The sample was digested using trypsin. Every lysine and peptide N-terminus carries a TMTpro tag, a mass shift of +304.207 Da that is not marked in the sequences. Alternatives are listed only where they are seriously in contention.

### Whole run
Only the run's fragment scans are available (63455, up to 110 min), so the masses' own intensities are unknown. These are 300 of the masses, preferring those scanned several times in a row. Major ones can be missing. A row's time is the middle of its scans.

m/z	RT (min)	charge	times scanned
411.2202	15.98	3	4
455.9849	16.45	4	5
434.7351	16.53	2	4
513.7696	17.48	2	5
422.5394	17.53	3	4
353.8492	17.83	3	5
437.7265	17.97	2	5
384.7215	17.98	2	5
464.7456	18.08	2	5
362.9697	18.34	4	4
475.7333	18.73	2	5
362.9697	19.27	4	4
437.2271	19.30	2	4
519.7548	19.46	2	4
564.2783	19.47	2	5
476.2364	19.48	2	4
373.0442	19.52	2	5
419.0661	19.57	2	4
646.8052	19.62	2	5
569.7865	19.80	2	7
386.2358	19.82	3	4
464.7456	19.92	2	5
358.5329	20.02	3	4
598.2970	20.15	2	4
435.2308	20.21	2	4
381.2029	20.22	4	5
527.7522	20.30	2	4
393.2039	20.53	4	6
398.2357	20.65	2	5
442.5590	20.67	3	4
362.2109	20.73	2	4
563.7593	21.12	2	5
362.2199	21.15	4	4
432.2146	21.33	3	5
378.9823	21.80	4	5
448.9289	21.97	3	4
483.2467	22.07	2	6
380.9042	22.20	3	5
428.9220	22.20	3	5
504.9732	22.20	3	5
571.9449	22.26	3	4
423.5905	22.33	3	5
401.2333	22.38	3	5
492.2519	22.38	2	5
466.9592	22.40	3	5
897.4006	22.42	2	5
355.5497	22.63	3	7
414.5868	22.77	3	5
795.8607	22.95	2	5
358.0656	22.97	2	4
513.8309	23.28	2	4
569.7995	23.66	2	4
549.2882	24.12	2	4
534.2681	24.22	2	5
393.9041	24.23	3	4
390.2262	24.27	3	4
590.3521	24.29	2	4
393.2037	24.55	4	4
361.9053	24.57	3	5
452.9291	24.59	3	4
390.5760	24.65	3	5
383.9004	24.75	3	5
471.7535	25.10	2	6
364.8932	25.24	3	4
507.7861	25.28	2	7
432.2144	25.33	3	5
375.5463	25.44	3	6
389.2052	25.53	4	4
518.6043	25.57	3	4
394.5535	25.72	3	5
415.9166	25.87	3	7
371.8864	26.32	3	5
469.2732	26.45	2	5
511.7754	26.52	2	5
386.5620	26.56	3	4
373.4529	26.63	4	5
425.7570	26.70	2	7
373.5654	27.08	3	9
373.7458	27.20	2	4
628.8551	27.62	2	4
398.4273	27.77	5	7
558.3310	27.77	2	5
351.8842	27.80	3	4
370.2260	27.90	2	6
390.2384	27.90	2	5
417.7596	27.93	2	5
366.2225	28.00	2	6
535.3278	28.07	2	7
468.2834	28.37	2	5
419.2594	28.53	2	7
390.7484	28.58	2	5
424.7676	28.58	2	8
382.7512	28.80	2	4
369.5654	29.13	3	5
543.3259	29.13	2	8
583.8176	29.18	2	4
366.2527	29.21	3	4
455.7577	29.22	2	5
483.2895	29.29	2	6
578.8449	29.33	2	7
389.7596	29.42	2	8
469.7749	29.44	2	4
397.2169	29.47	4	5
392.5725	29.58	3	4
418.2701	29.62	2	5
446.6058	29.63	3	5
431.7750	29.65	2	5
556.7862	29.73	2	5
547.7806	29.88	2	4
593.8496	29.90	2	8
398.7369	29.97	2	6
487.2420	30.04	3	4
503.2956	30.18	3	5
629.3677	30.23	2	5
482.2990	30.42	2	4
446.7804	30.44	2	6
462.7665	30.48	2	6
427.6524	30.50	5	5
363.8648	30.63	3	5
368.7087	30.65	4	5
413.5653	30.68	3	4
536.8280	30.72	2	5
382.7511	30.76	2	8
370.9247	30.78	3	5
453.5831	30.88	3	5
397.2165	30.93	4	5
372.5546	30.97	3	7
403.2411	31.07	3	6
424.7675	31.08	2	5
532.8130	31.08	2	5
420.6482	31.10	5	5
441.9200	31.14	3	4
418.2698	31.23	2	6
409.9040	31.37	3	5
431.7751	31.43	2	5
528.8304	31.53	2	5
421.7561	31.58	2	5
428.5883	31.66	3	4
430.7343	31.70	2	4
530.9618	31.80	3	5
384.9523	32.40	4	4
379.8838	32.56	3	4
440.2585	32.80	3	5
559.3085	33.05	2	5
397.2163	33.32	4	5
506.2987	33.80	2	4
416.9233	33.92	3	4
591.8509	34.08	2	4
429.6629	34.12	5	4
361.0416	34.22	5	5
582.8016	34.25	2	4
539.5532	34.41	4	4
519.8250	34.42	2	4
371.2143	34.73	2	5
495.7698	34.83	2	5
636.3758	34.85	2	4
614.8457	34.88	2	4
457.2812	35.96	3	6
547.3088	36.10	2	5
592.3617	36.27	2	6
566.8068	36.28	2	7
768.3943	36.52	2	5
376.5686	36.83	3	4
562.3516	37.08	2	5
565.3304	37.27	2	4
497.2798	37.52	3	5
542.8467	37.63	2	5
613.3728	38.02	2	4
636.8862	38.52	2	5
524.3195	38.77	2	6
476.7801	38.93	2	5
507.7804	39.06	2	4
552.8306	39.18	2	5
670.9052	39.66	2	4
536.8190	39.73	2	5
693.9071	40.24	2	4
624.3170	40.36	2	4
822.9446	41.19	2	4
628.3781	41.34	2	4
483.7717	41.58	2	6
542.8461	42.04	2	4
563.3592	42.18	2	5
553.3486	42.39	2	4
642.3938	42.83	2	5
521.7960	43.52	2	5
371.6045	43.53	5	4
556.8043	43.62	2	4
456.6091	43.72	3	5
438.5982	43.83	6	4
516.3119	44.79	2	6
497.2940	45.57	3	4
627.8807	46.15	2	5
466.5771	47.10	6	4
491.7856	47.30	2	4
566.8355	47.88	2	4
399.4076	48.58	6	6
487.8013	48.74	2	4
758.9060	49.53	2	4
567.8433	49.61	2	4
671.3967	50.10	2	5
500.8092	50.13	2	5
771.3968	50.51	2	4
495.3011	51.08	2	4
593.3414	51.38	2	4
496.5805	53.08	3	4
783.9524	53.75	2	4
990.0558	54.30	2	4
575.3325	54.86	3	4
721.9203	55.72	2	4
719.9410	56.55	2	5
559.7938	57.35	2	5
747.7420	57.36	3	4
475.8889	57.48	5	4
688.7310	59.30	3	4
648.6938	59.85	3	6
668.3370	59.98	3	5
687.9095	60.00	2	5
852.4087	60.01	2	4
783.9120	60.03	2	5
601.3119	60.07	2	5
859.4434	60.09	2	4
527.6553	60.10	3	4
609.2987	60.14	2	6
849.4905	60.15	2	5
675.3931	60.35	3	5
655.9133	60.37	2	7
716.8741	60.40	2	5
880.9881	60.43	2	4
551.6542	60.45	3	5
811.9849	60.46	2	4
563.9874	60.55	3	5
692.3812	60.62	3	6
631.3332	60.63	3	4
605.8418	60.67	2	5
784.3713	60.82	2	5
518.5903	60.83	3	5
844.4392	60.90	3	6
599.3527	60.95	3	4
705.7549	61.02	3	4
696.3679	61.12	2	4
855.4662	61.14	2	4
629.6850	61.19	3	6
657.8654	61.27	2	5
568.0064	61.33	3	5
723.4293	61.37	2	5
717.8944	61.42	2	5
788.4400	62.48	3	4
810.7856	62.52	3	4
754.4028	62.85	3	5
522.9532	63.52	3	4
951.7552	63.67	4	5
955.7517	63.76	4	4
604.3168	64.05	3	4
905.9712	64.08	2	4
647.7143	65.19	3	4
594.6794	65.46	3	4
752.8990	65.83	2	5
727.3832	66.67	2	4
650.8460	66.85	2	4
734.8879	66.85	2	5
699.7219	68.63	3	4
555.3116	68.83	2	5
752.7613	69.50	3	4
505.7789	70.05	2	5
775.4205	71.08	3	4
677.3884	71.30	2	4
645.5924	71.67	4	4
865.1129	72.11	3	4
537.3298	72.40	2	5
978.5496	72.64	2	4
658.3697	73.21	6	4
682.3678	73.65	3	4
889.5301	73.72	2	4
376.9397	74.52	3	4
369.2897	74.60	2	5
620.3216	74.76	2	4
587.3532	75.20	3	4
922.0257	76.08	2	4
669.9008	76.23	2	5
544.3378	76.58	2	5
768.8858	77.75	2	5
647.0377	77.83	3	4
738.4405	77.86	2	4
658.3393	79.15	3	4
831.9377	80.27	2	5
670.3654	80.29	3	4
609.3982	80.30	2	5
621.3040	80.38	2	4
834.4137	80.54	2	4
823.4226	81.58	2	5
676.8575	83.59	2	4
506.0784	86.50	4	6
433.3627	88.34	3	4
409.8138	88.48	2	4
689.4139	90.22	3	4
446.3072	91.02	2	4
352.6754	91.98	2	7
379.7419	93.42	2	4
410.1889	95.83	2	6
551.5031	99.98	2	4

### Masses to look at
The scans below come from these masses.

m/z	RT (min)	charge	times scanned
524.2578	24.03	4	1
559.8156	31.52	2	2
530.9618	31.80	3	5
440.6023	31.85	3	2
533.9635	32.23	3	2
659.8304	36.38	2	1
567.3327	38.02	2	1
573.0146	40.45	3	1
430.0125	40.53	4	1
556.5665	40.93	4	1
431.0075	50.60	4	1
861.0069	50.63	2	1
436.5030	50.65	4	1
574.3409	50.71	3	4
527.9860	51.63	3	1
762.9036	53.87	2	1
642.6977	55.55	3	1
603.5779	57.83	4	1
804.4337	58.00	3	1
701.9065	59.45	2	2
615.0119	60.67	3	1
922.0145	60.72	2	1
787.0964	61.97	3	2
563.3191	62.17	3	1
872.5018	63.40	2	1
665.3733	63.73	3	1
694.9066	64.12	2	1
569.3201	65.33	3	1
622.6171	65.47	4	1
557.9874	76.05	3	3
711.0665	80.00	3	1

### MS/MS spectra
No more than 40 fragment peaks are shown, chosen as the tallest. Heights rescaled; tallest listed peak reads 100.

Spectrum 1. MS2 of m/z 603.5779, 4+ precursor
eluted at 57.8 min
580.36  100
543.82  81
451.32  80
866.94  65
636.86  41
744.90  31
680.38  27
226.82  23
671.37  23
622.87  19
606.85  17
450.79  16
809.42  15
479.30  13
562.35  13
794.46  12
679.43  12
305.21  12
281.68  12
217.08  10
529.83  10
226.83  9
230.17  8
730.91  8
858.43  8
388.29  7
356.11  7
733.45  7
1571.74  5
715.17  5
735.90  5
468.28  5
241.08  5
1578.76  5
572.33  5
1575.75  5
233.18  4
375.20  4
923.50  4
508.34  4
Putative IDs:
1) YKGEWSEEDVEK [0.99]
Fragment ions: SE internal 217.08; y2-H2O++ 281.68; cleaved tag 305.21; b2++ 450.79; y1 451.32; b1 468.28; b3++ 479.30; b4++ 543.82; y2-H2O 562.35; y2 580.36; b5++ 636.86; b6-H2O++ 671.37; y3 679.43; b6++ 680.38; b7-H2O++ 735.90; b7++ 744.90; y4 794.46; b8++ 809.42; b9++ 866.94; y5 923.50

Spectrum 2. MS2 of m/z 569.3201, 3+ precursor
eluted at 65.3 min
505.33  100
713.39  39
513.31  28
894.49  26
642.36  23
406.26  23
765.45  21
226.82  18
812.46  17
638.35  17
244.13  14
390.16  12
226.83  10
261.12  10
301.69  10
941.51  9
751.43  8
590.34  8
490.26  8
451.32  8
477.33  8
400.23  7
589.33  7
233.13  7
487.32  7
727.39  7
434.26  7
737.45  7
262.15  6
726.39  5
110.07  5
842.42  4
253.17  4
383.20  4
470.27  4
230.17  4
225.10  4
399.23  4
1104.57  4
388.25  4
Putative IDs:
1) TVPYEVAEIRPQ [0.99]
Fragment ions: PY-CO internal 233.13; y2 244.13; PY internal 261.12; y3-NH3 383.20; PYE internal 390.16; EIR internal 399.23; y3 400.23; b1 406.26; AEIR internal 470.27; a2 477.33; b2-H2O 487.32; b2 505.33; y4 513.31; y5 642.36; y6 713.39; a4 737.45; b4 765.45; y7 812.46; b5 894.49; y8 941.51; y9 1104.57

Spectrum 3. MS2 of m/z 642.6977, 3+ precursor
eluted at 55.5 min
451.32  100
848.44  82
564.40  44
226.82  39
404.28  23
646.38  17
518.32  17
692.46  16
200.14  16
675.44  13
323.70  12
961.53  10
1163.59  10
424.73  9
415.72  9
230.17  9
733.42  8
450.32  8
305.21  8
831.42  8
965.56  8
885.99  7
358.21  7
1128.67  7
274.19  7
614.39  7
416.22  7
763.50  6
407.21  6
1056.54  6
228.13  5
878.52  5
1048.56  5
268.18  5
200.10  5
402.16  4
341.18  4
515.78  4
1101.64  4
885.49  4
Putative IDs:
1) VNQSDISDAQIK [0.99]
Fragment ions: AQ internal 200.10; cleaved tag 305.21; SDAQ internal 402.16; b1 404.28; y1 451.32; b2 518.32; y2 564.40; b3 646.38; y3-NH3 675.44; y3 692.46; b4 733.42; y4 763.50; b5-NH3 831.42; b5 848.44; y5 878.52; b6 961.53; y6 965.56; b7 1048.56; b8 1163.59

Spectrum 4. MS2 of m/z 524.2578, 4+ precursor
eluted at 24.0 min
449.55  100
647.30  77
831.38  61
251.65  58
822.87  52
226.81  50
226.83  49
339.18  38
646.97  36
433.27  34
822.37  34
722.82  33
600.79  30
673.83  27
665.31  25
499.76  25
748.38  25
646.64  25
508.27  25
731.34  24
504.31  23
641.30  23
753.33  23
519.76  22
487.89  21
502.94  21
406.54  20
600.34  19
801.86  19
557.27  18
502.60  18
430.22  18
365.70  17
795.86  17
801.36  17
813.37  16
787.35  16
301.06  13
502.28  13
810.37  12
Putative IDs:
1) QAEDESDREVEGGRGR [0.99]
Fragment ions: y5++ 251.65; y9+++ 339.18; y7++ 365.70; y11+++ 406.54; y8++ 430.22; b1 433.27; y12+++ 449.55; y13+++ 487.89; y9-NH3++ 499.76; y5 502.28; b2 504.31; y9++ 508.27; precursor-H2O++++ 519.76; y10-NH3++ 557.27; y11-NH3++ 600.79; y12-NH3++ 665.31; y12++ 673.83; y13-NH3++ 722.82; y13++ 731.34; b4 748.38; y14-NH3++ 787.35; y14++ 795.86; y15-H2O++ 822.37; y15-NH3++ 822.87; y15++ 831.38

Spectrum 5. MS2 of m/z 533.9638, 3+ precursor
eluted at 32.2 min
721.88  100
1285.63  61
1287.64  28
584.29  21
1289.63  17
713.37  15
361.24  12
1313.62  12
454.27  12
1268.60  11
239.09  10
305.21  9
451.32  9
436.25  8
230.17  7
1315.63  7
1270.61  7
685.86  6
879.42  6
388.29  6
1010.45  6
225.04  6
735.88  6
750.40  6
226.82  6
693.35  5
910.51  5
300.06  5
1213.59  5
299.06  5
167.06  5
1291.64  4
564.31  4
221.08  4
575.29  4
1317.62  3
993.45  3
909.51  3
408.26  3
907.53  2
Putative IDs:
1) MQEGQ[Deamidated]NRK [0.98]
Fragment ions: cleaved tag 305.21; y3++ 361.24; a1 408.26; b1 436.25; y1 451.32; y5++ 454.27; b2 564.31; b7++ 575.29; b3 693.35; b5 879.42; y5 907.53

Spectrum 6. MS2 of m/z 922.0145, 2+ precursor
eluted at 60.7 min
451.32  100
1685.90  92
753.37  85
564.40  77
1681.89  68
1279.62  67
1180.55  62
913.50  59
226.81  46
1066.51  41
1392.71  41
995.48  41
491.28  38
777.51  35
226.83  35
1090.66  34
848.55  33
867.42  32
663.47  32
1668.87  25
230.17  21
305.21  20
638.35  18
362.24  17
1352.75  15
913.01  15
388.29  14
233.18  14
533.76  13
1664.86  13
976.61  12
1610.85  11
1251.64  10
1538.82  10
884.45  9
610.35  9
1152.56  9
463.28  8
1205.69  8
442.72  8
Putative IDs:
1) GEFDNQANVLK [0.99]
Fragment ions: cleaved tag 305.21; b1 362.24; y1 451.32; a2 463.28; b2 491.28; y2 564.40; a3 610.35; b3 638.35; y3 663.47; b4 753.37; y4 777.51; y5 848.55; b5 867.42; precursor-H2O++ 913.01; precursor-NH3++ 913.50; y6 976.61; b6 995.48; b7 1066.51; y7 1090.66; a8 1152.56; b8 1180.55; y8 1205.69; a9 1251.64; b9 1279.62; y9 1352.75; b10 1392.71

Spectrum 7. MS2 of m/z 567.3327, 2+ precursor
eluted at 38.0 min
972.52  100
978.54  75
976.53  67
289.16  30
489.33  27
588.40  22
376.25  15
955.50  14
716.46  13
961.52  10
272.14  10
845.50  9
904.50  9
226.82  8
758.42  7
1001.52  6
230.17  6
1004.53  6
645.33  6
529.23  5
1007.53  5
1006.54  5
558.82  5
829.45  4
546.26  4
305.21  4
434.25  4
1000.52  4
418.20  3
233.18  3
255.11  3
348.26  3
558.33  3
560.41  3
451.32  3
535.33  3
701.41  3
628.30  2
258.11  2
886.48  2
Putative IDs:
1) ALVQENR [0.99]
Fragment ions: y2-NH3 272.14; y2 289.16; cleaved tag 305.21; a1 348.26; b1 376.25; y3 418.20; b2 489.33; y4-NH3 529.23; y4 546.26; precursor-H2O++ 558.33; precursor-NH3++ 558.82; a3 560.41; b3 588.40; y5-NH3 628.30; y5 645.33; b4 716.46; y6 758.42; b5 845.50

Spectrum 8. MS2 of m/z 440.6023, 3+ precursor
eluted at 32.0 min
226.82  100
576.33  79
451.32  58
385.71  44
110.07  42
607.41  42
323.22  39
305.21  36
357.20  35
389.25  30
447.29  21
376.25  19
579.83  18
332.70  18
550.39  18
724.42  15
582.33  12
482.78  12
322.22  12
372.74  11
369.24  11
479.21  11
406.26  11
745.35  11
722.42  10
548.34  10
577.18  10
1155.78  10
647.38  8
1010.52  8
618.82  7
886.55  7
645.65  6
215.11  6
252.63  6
Putative IDs:
1) AAEHGVK [0.99]
Fragment ions: H immonium 110.07; cleaved tag 305.21; b4++ 357.20; y4++ 372.74; b1 376.25; b5++ 385.71; b2 447.29; y1 451.32; a3 548.34; y2 550.39; b3 576.33; y3 607.41

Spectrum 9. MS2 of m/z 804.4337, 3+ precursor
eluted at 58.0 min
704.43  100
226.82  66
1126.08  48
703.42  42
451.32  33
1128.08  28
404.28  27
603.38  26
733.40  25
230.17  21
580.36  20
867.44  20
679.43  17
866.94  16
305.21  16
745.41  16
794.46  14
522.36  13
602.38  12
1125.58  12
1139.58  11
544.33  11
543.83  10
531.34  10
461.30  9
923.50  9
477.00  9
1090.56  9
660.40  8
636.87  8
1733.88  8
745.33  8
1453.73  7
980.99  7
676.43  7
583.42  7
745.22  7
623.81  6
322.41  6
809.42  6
Same neutral mass as scan 1, at another charge and at about the same time. The peaks in common include scan 1's b5++, b8++, b9++, y1, y2, y3, y4 and y5.
Putative IDs:
1) YKGEWSEEDVEK [0.99]
Fragment ions: cleaved tag 305.21; y1 451.32; b4++ 543.83; b4++ 13C 544.33; y2 580.36; b5++ 636.87; y3 679.43; y4 794.46; b8++ 809.42; b9++ 866.94; b9++ 13C 867.44; y5 923.50; b11++ 980.99; y7 1139.58

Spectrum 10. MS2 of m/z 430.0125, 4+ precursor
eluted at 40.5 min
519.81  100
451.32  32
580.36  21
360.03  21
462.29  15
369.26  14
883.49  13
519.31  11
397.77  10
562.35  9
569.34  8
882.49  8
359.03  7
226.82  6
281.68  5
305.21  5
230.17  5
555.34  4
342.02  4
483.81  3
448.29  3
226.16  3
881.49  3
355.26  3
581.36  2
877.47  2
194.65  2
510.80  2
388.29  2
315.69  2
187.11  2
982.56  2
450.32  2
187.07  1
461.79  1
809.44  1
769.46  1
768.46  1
Putative IDs:
1) KGEDVEK [0.99]
Fragment ions: GE internal 187.07; y1++ 226.16; y2-H2O++ 281.68; cleaved tag 305.21; b1++ 369.26; b2++ 397.77; y1 451.32; b3++ 462.29; b4-H2O++ 510.80; b4++ 519.81; y2-H2O 562.35; b5++ 569.34; y2 580.36

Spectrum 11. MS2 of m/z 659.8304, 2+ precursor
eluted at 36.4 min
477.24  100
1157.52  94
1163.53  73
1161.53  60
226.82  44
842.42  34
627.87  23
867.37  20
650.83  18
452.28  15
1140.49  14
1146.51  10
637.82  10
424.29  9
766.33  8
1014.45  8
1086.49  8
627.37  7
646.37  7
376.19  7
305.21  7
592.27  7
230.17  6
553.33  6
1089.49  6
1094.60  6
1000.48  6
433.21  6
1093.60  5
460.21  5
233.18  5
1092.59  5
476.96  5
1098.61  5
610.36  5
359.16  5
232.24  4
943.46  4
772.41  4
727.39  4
Putative IDs:
1) FTSSDTGGSR [0.99]
Fragment ions: cleaved tag 305.21; y4-NH3 359.16; y4 376.19; a1 424.29; b1 452.28; y5-NH3 460.21; y5 477.24; b2 553.33; y6 592.27; precursor-H2O++ 650.83; b4 727.39; y8 766.33; b5 842.42; y9 867.37; b6 943.46; b7 1000.48

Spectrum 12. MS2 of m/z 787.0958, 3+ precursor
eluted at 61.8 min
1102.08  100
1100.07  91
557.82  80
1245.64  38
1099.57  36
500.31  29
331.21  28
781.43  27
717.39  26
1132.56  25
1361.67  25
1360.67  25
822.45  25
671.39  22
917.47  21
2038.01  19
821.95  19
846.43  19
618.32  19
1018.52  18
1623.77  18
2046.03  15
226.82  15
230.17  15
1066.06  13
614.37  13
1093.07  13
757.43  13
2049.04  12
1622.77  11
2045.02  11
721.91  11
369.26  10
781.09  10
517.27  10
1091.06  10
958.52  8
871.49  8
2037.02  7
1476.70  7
Putative IDs:
1) KFDDINTAEVTGEGVR [0.99]
Fragment ions: y3 331.21; b1++ 369.26; b3++ 500.31; y5 517.27; b4++ 557.82; b5++ 614.37; y6 618.32; b6++ 671.39; y7 717.39; b7++ 721.91; b8++ 757.43; precursor-H2O+++ 781.09; precursor-NH3+++ 781.43; b9++ 821.95; b9++ 13C 822.45; y8 846.43; b10++ 871.49; y9 917.47; y10 1018.52; y11 1132.56; y12 1245.64; y13 1360.67; y13 13C 1361.67; y15 1622.77; y15 13C 1623.77

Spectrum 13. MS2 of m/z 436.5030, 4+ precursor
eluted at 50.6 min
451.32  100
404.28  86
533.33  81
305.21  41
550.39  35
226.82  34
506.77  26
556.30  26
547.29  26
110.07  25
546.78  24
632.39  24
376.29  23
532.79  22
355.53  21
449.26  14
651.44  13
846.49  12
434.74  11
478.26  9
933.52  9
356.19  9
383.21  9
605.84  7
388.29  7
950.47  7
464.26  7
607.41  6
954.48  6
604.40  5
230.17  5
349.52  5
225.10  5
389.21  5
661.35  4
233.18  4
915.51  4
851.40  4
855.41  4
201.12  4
Putative IDs: unassigned

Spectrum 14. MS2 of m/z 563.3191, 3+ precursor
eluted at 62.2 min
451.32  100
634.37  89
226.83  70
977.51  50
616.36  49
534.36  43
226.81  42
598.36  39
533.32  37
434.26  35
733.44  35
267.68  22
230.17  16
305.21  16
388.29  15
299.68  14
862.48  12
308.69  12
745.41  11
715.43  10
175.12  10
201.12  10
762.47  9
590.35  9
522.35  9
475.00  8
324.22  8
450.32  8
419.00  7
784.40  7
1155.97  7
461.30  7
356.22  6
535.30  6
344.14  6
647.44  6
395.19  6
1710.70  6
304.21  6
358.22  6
Putative IDs:
1) EVTVEDLM[Oxidation]K [0.99]
Fragment ions: VT internal 201.12; y2-CH4SO++ 267.68; y2++ 299.68; cleaved tag 305.21; y3-CH4SO++ 324.22; VED internal 344.14; y3++ 356.22; b1 434.26; y1 451.32; b2 533.32; y2-CH4SO 534.36; y2 598.36; b3-H2O 616.36; b3 634.37; y3-CH4SO 647.44; b4-H2O 715.43; b4 733.44; y4-CH4SO 762.47; b5 862.48; b6 977.51

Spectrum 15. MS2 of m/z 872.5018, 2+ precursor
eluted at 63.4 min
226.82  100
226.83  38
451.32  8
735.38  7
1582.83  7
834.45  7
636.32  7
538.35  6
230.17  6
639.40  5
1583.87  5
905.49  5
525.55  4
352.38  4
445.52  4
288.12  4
Putative IDs:
1) DSEVVASITSK [0.99]
Fragment ions: y1 451.32; y2 538.35; b3 636.32; y3 639.40; b4 735.38; b5 834.45; b6 905.49

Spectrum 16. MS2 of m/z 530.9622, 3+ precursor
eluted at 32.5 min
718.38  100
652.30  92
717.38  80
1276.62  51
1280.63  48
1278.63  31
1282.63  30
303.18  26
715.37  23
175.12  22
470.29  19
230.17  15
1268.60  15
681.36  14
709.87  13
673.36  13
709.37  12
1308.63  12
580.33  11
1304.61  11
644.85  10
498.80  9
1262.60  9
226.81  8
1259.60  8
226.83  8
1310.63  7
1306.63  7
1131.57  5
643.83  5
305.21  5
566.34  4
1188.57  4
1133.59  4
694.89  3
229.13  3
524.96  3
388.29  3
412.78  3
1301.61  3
Putative IDs:
1) SKN[Deamidated]GYEGAR [0.99]
Fragment ions: y1 175.12; y2-NH3 229.13; y3 303.18; cleaved tag 305.21; b2++ 412.78; b3++ 470.29; b4++ 498.80; precursor-H2O+++ 524.96; b5++ 580.33; b6++ 644.85; y6 652.30; b7++ 673.36

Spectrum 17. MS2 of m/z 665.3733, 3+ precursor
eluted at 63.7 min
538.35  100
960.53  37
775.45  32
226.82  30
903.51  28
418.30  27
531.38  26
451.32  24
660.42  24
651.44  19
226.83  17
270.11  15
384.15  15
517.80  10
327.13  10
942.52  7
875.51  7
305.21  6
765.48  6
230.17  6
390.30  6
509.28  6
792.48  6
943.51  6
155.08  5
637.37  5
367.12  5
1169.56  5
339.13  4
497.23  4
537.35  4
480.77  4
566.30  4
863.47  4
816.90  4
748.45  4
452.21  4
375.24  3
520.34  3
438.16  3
Putative IDs:
1) LLEDQGPGDNISK [0.99]
Fragment ions: GP internal 155.08; PGD internal 270.11; cleaved tag 305.21; GPGD internal 327.13; PGDN internal 384.15; a1 390.30; b1 418.30; y1 451.32; PGDNI internal 497.23; y7-NH3++ 509.28; y7++ 517.80; y2-H2O 520.34; b2 531.38; y2 538.35; y3 651.44; b3 660.42; y4-NH3 748.45; y4 765.48; b4 775.45; a5 875.51; b5 903.51; b6-H2O 942.52; b6-NH3 943.51; b6 960.53

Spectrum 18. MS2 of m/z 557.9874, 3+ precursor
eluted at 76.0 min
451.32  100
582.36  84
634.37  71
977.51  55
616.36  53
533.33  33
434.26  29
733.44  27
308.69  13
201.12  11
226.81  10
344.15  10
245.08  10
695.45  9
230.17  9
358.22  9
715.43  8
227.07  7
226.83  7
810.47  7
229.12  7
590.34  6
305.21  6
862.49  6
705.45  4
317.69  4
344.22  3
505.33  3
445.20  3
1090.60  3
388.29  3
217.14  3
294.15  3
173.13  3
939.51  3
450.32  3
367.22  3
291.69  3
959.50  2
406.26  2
Compared with scan 14, the neutral mass is about 16.00 Da lighter. Recurring here: scan 14's b1, b2, b3, b4, b5, b6 and y1. Moved by the same mass, divided by the ion's charge: that scan's y2 to 582.36, y2++ to 291.69.
Putative IDs:
1) EVTVEDLMK [0.99]
Fragment ions: VT-CO internal 173.13; VT internal 201.12; ED-H2O internal 227.07; VE internal 229.12; ED internal 245.08; y2++ 291.69; cleaved tag 305.21; VED internal 344.15; a1 406.26; b1 434.26; TVED internal 445.20; y1 451.32; a2 505.33; b2 533.33; y2 582.36; b3-H2O 616.36; b3 634.37; y3 695.45; a4 705.45; b4-H2O 715.43; b4 733.44; y4 810.47; b5 862.49; y5 939.51; b6-H2O 959.50; b6 977.51; b7 1090.60

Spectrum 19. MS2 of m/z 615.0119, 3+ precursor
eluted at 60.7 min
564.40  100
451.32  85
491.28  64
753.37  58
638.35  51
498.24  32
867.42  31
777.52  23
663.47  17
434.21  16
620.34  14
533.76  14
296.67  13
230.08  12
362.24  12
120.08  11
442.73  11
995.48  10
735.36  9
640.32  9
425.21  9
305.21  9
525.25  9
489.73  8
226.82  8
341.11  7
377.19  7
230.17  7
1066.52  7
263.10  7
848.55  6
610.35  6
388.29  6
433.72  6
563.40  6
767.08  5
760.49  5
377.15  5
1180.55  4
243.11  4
Same neutral mass as scan 6, in a different charge state and at about the same time. Recurring here: scan 6's b6, b7, b8, y1, y2, y3, y4 and y5.
Putative IDs:
1) GEFDNQANVLK [0.99]
Fragment ions: F immonium 120.08; DN internal 230.08; NQ internal 243.11; FD internal 263.10; cleaved tag 305.21; b1 362.24; FDN internal 377.15; y1 451.32; b2 491.28; y2 564.40; a3 610.35; b3-H2O 620.34; b3 638.35; y3 663.47; b4-H2O 735.36; b4 753.37; y4-NH3 760.49; y4 777.52; y5 848.55; b5 867.42; b6 995.48; b7 1066.52; b8 1180.55

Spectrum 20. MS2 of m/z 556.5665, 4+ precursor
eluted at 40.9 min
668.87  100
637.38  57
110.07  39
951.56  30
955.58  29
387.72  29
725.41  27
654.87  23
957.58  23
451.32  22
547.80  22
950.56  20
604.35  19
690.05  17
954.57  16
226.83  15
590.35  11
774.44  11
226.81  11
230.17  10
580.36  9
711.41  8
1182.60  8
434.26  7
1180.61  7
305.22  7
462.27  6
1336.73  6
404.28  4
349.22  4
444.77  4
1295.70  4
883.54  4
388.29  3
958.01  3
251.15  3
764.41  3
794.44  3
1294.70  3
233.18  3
Putative IDs:
1) VHRPEGNLEIHGEK [0.99]
Fragment ions: H immonium 110.07; IH internal 251.15; cleaved tag 305.22; b3++ 349.22; y4++ 387.72; b1 404.28; y1 451.32; b5++ 462.27; b7++ 547.80; y2 580.36; b8++ 604.35; y3 637.38; b9++ 668.87; b10++ 725.41; y4 774.44; b9 1336.73

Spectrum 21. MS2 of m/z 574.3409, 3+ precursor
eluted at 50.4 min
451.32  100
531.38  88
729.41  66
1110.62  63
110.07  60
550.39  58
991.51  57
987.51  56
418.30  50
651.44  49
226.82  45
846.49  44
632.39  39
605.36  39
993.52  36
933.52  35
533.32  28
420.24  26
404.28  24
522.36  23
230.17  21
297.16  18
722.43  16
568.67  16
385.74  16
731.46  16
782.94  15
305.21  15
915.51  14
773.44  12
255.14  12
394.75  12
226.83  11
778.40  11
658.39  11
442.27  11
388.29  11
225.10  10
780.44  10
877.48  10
Putative IDs:
1) VEVVDSHTVK [0.99]
Fragment ions: H immonium 110.07; SH internal 225.10; cleaved tag 305.21; y4-H2O++ 385.74; y4++ 394.75; b1 404.28; y1 451.32; b2 533.32; y2 550.39; precursor-NH3+++ 568.67; b3 632.39; y3 651.44; b4 731.46; b5 846.49; b6-H2O 915.51; b6 933.52

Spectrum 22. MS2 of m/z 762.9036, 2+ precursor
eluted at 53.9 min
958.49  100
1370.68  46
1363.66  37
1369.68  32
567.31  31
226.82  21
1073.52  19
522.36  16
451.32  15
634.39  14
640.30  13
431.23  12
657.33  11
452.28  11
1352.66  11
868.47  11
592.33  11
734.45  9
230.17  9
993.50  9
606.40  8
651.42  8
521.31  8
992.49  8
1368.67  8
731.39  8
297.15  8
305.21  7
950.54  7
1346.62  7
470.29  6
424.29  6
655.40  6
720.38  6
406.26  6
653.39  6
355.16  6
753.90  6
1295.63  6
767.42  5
Putative IDs:
1) FN[Deamidated]SLTPEQQR [0.98]
Fragment ions: cleaved tag 305.21; PEQ internal 355.16; a1 424.29; y3 431.23; b1 452.28; b2 567.31; y5-NH3 640.30; y5 657.33; precursor-H2O++ 753.90; b4 767.42; b5 868.47; y8 958.49; y9 1073.52

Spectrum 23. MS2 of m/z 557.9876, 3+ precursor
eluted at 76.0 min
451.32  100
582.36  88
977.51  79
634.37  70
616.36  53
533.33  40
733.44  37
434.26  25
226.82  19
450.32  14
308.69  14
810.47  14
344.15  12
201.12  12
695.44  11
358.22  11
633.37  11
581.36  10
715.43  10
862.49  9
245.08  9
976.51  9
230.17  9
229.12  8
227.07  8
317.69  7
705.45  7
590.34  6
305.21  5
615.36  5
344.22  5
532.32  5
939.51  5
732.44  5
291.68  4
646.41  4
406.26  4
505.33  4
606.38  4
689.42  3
The same precursor as scan 18 and at about the same time. Shared peaks include scan 18's b5, b6, y1, y2, y2++, y3, y4 and y5.
Putative IDs:
1) EVTVEDLMK [0.99]
Fragment ions: VT internal 201.12; ED-H2O internal 227.07; VE internal 229.12; ED internal 245.08; y2++ 291.68; cleaved tag 305.21; VED internal 344.15; a1 406.26; b1 434.26; y1 451.32; a2 505.33; b2 533.33; y2 582.36; a3 606.38; b3-H2O 616.36; b3 634.37; y3 695.44; a4 705.45; b4-H2O 715.43; b4 733.44; y4 810.47; b5 862.49; y5 939.51; b6 977.51

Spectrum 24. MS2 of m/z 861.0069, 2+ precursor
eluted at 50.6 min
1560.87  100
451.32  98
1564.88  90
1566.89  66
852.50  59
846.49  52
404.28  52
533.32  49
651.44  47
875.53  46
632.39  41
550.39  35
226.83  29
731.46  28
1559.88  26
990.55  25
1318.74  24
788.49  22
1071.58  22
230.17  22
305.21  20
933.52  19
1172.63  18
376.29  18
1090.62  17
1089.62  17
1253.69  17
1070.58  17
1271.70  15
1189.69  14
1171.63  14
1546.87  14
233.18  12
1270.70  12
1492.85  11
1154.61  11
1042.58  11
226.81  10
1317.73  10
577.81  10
Same neutral mass as scan 21, at another charge and at about the same time. The peaks in common include scan 21's b2, b3, b4, b5, b6, y1, y2 and y3.
Putative IDs:
1) VEVVDSHTVK [0.99]
Fragment ions: cleaved tag 305.21; a1 376.29; b1 404.28; y1 451.32; b2 533.32; y2 550.39; b3 632.39; y3 651.44; b4 731.46; y4 788.49; b5 846.49; y5 875.53; b6 933.52; y6 990.55; a7 1042.58; b7 1070.58; b7 13C 1071.58; y7 1089.62; y7 13C 1090.62; b8 1171.63; b8 13C 1172.63; b9 1270.70; b9 13C 1271.70; y9 1317.73

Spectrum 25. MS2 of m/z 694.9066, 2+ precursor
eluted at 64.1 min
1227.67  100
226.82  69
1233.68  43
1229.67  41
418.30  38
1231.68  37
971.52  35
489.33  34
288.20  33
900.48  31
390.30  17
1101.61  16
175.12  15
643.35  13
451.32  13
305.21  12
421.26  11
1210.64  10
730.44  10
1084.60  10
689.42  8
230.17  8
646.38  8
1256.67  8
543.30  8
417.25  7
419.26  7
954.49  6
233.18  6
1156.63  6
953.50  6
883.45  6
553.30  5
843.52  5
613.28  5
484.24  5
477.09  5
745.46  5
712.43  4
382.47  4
Putative IDs:
1) IAPGSLEEIR [0.99]
Fragment ions: y1 175.12; y2 288.20; cleaved tag 305.21; a1 390.30; y3 417.25; b1 418.30; PGSLE internal 484.24; b2 489.33; PGSLEE internal 613.28; b5-H2O 712.43; b5 730.44; b6 843.52; y8-NH3 883.45; y8 900.48; y9-H2O 953.50; y9-NH3 954.49; y9 971.52; b8 1101.61

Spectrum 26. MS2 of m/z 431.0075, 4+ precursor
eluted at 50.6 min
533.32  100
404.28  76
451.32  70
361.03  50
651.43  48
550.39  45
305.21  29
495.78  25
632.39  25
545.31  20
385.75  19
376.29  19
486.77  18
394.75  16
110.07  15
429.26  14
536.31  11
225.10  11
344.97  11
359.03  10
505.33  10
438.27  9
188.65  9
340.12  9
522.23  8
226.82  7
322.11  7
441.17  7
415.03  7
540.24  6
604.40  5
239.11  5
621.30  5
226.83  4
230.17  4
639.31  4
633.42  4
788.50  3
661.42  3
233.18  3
Same neutral mass as scan 21, at another charge and at about the same time. The peaks in common include scan 21's b1, b2, b3, y1, y2, y3 and y4++.
Putative IDs:
1) VEVVDSHTVK [0.99]
Fragment ions: H immonium 110.07; SH internal 225.10; HT internal 239.11; cleaved tag 305.21; DSH-H2O internal 322.11; DSH internal 340.12; a1 376.29; y4-H2O++ 385.75; y4++ 394.75; b1 404.28; y5-H2O++ 429.26; y5++ 438.27; DSHT internal 441.17; y1 451.32; y6-H2O++ 486.77; y6++ 495.78; a2 505.33; b2 533.32; y7-H2O++ 536.31; y7++ 545.31; y2 550.39; a3 604.40; b3 632.39; y3-H2O 633.42; y3 651.43; y4 788.50

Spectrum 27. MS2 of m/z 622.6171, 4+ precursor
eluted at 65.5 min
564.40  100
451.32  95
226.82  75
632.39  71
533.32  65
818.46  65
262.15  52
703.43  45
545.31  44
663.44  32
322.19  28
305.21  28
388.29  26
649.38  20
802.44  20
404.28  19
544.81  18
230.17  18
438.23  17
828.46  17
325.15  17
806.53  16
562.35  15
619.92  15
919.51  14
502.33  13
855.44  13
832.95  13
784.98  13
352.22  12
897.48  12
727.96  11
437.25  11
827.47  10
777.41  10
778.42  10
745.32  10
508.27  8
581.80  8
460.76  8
Putative IDs:
1) VEVADTNESKELLK [0.99]
Fragment ions: cleaved tag 305.21; b1 404.28; y1 451.32; b2 533.32; KE internal 562.35; y2 564.40; y5++ 619.92; b3 632.39; ESK internal 649.38; y6++ 663.44; b4 703.43; y7++ 727.96; ESKE internal 778.42; y8++ 784.98; y4 806.53; b5 818.46; b10-NH3++ 832.95; b11-NH3++ 897.48; b6 919.51

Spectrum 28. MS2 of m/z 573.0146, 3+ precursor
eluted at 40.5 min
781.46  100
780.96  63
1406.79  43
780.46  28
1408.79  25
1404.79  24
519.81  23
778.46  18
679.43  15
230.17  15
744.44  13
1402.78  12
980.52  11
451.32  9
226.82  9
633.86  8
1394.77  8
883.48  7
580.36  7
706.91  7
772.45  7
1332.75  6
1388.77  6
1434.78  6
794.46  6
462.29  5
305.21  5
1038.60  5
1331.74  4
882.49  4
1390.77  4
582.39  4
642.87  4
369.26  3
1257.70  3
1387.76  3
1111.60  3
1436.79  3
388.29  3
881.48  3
Same neutral mass as scan 10, in a different charge state and at about the same time. Shared peaks include that scan's b1++, b3++, b4++, y1 and y2.
Putative IDs:
1) KGEDVEK [0.99]
Fragment ions: cleaved tag 305.21; b1++ 369.26; y1 451.32; b3++ 462.29; b4++ 519.81; y2 580.36; b6++ 633.86; y3 679.43; y4 794.46; y6 980.52; b4 1038.60

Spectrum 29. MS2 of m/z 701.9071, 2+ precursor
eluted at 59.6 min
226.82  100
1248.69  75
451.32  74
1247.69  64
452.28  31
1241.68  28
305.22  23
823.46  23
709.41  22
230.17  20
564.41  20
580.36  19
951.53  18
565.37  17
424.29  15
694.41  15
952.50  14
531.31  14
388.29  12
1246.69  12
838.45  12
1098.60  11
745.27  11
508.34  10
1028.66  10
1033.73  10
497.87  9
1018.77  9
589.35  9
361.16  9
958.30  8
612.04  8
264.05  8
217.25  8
Putative IDs: no confident match

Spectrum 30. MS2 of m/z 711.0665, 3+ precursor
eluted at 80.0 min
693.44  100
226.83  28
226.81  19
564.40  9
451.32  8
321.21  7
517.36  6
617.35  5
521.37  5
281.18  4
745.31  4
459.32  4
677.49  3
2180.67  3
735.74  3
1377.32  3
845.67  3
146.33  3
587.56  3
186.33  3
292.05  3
Putative IDs: none found

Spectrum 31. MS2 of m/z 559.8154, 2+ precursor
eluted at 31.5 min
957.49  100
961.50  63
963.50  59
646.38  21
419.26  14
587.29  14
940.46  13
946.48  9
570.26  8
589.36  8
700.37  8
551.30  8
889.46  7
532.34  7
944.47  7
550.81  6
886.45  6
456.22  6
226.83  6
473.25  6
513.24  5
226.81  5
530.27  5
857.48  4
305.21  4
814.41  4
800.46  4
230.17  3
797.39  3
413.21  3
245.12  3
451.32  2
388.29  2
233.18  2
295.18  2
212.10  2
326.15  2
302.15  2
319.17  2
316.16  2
Putative IDs:
1) NIGGPGGSR [0.99]
Fragment ions: GGP internal 212.10; y2-NH3 245.12; y3-NH3 302.15; cleaved tag 305.21; y3 319.17; b1 419.26; y5-NH3 456.22; y5 473.25; y6-NH3 513.24; y6 530.27; b2 532.34; precursor-H2O++ 550.81; precursor-NH3++ 551.30; y7-NH3 570.26; y7 587.29; b3 589.36; b4 646.38; y8 700.37; b6 800.46; b7 857.48

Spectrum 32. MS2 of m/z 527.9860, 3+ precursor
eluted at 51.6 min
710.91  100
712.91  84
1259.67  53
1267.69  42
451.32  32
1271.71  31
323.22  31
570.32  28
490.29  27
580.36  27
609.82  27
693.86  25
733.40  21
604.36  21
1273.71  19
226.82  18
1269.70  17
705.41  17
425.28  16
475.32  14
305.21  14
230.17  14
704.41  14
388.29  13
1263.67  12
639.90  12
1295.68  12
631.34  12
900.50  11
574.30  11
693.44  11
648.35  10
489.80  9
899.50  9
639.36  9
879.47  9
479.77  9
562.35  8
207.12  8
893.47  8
Putative IDs:
1) GLEEIKER [0.90]
Fragment ions: cleaved tag 305.21; y4++ 425.28; b2 475.32; y5++ 489.80; b3 604.36; b6++ 639.90; b7++ 704.41; a4 705.41; b4 733.40

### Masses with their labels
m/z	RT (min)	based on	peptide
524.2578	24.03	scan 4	QAEDESDREVEGGRGR
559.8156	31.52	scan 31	NIGGPGGSR
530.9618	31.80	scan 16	SKN[Deamidated]GYEGAR
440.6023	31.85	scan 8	AAEHGVK
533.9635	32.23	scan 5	MQEGQ[Deamidated]NRK
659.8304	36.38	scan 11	FTSSDTGGSR
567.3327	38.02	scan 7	ALVQENR
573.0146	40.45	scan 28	KGEDVEK
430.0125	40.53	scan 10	KGEDVEK
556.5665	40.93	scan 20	VHRPEGNLEIHGEK
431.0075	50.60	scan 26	VEVVDSHTVK
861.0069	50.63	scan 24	VEVVDSHTVK
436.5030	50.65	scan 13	no label
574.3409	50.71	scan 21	VEVVDSHTVK
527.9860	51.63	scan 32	GLEEIKER
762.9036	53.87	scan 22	FN[Deamidated]SLTPEQQR
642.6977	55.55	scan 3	VNQSDISDAQIK
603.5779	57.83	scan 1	YKGEWSEEDVEK
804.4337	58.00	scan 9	YKGEWSEEDVEK
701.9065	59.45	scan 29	no label
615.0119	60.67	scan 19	GEFDNQANVLK
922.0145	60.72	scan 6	GEFDNQANVLK
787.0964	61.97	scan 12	KFDDINTAEVTGEGVR
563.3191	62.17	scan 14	EVTVEDLM[Oxidation]K
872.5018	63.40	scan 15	DSEVVASITSK
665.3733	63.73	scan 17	LLEDQGPGDNISK
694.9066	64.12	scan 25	IAPGSLEEIR
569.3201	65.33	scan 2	TVPYEVAEIRPQ
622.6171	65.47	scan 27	VEVADTNESKELLK
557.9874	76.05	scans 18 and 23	EVTVEDLMK
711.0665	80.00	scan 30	no label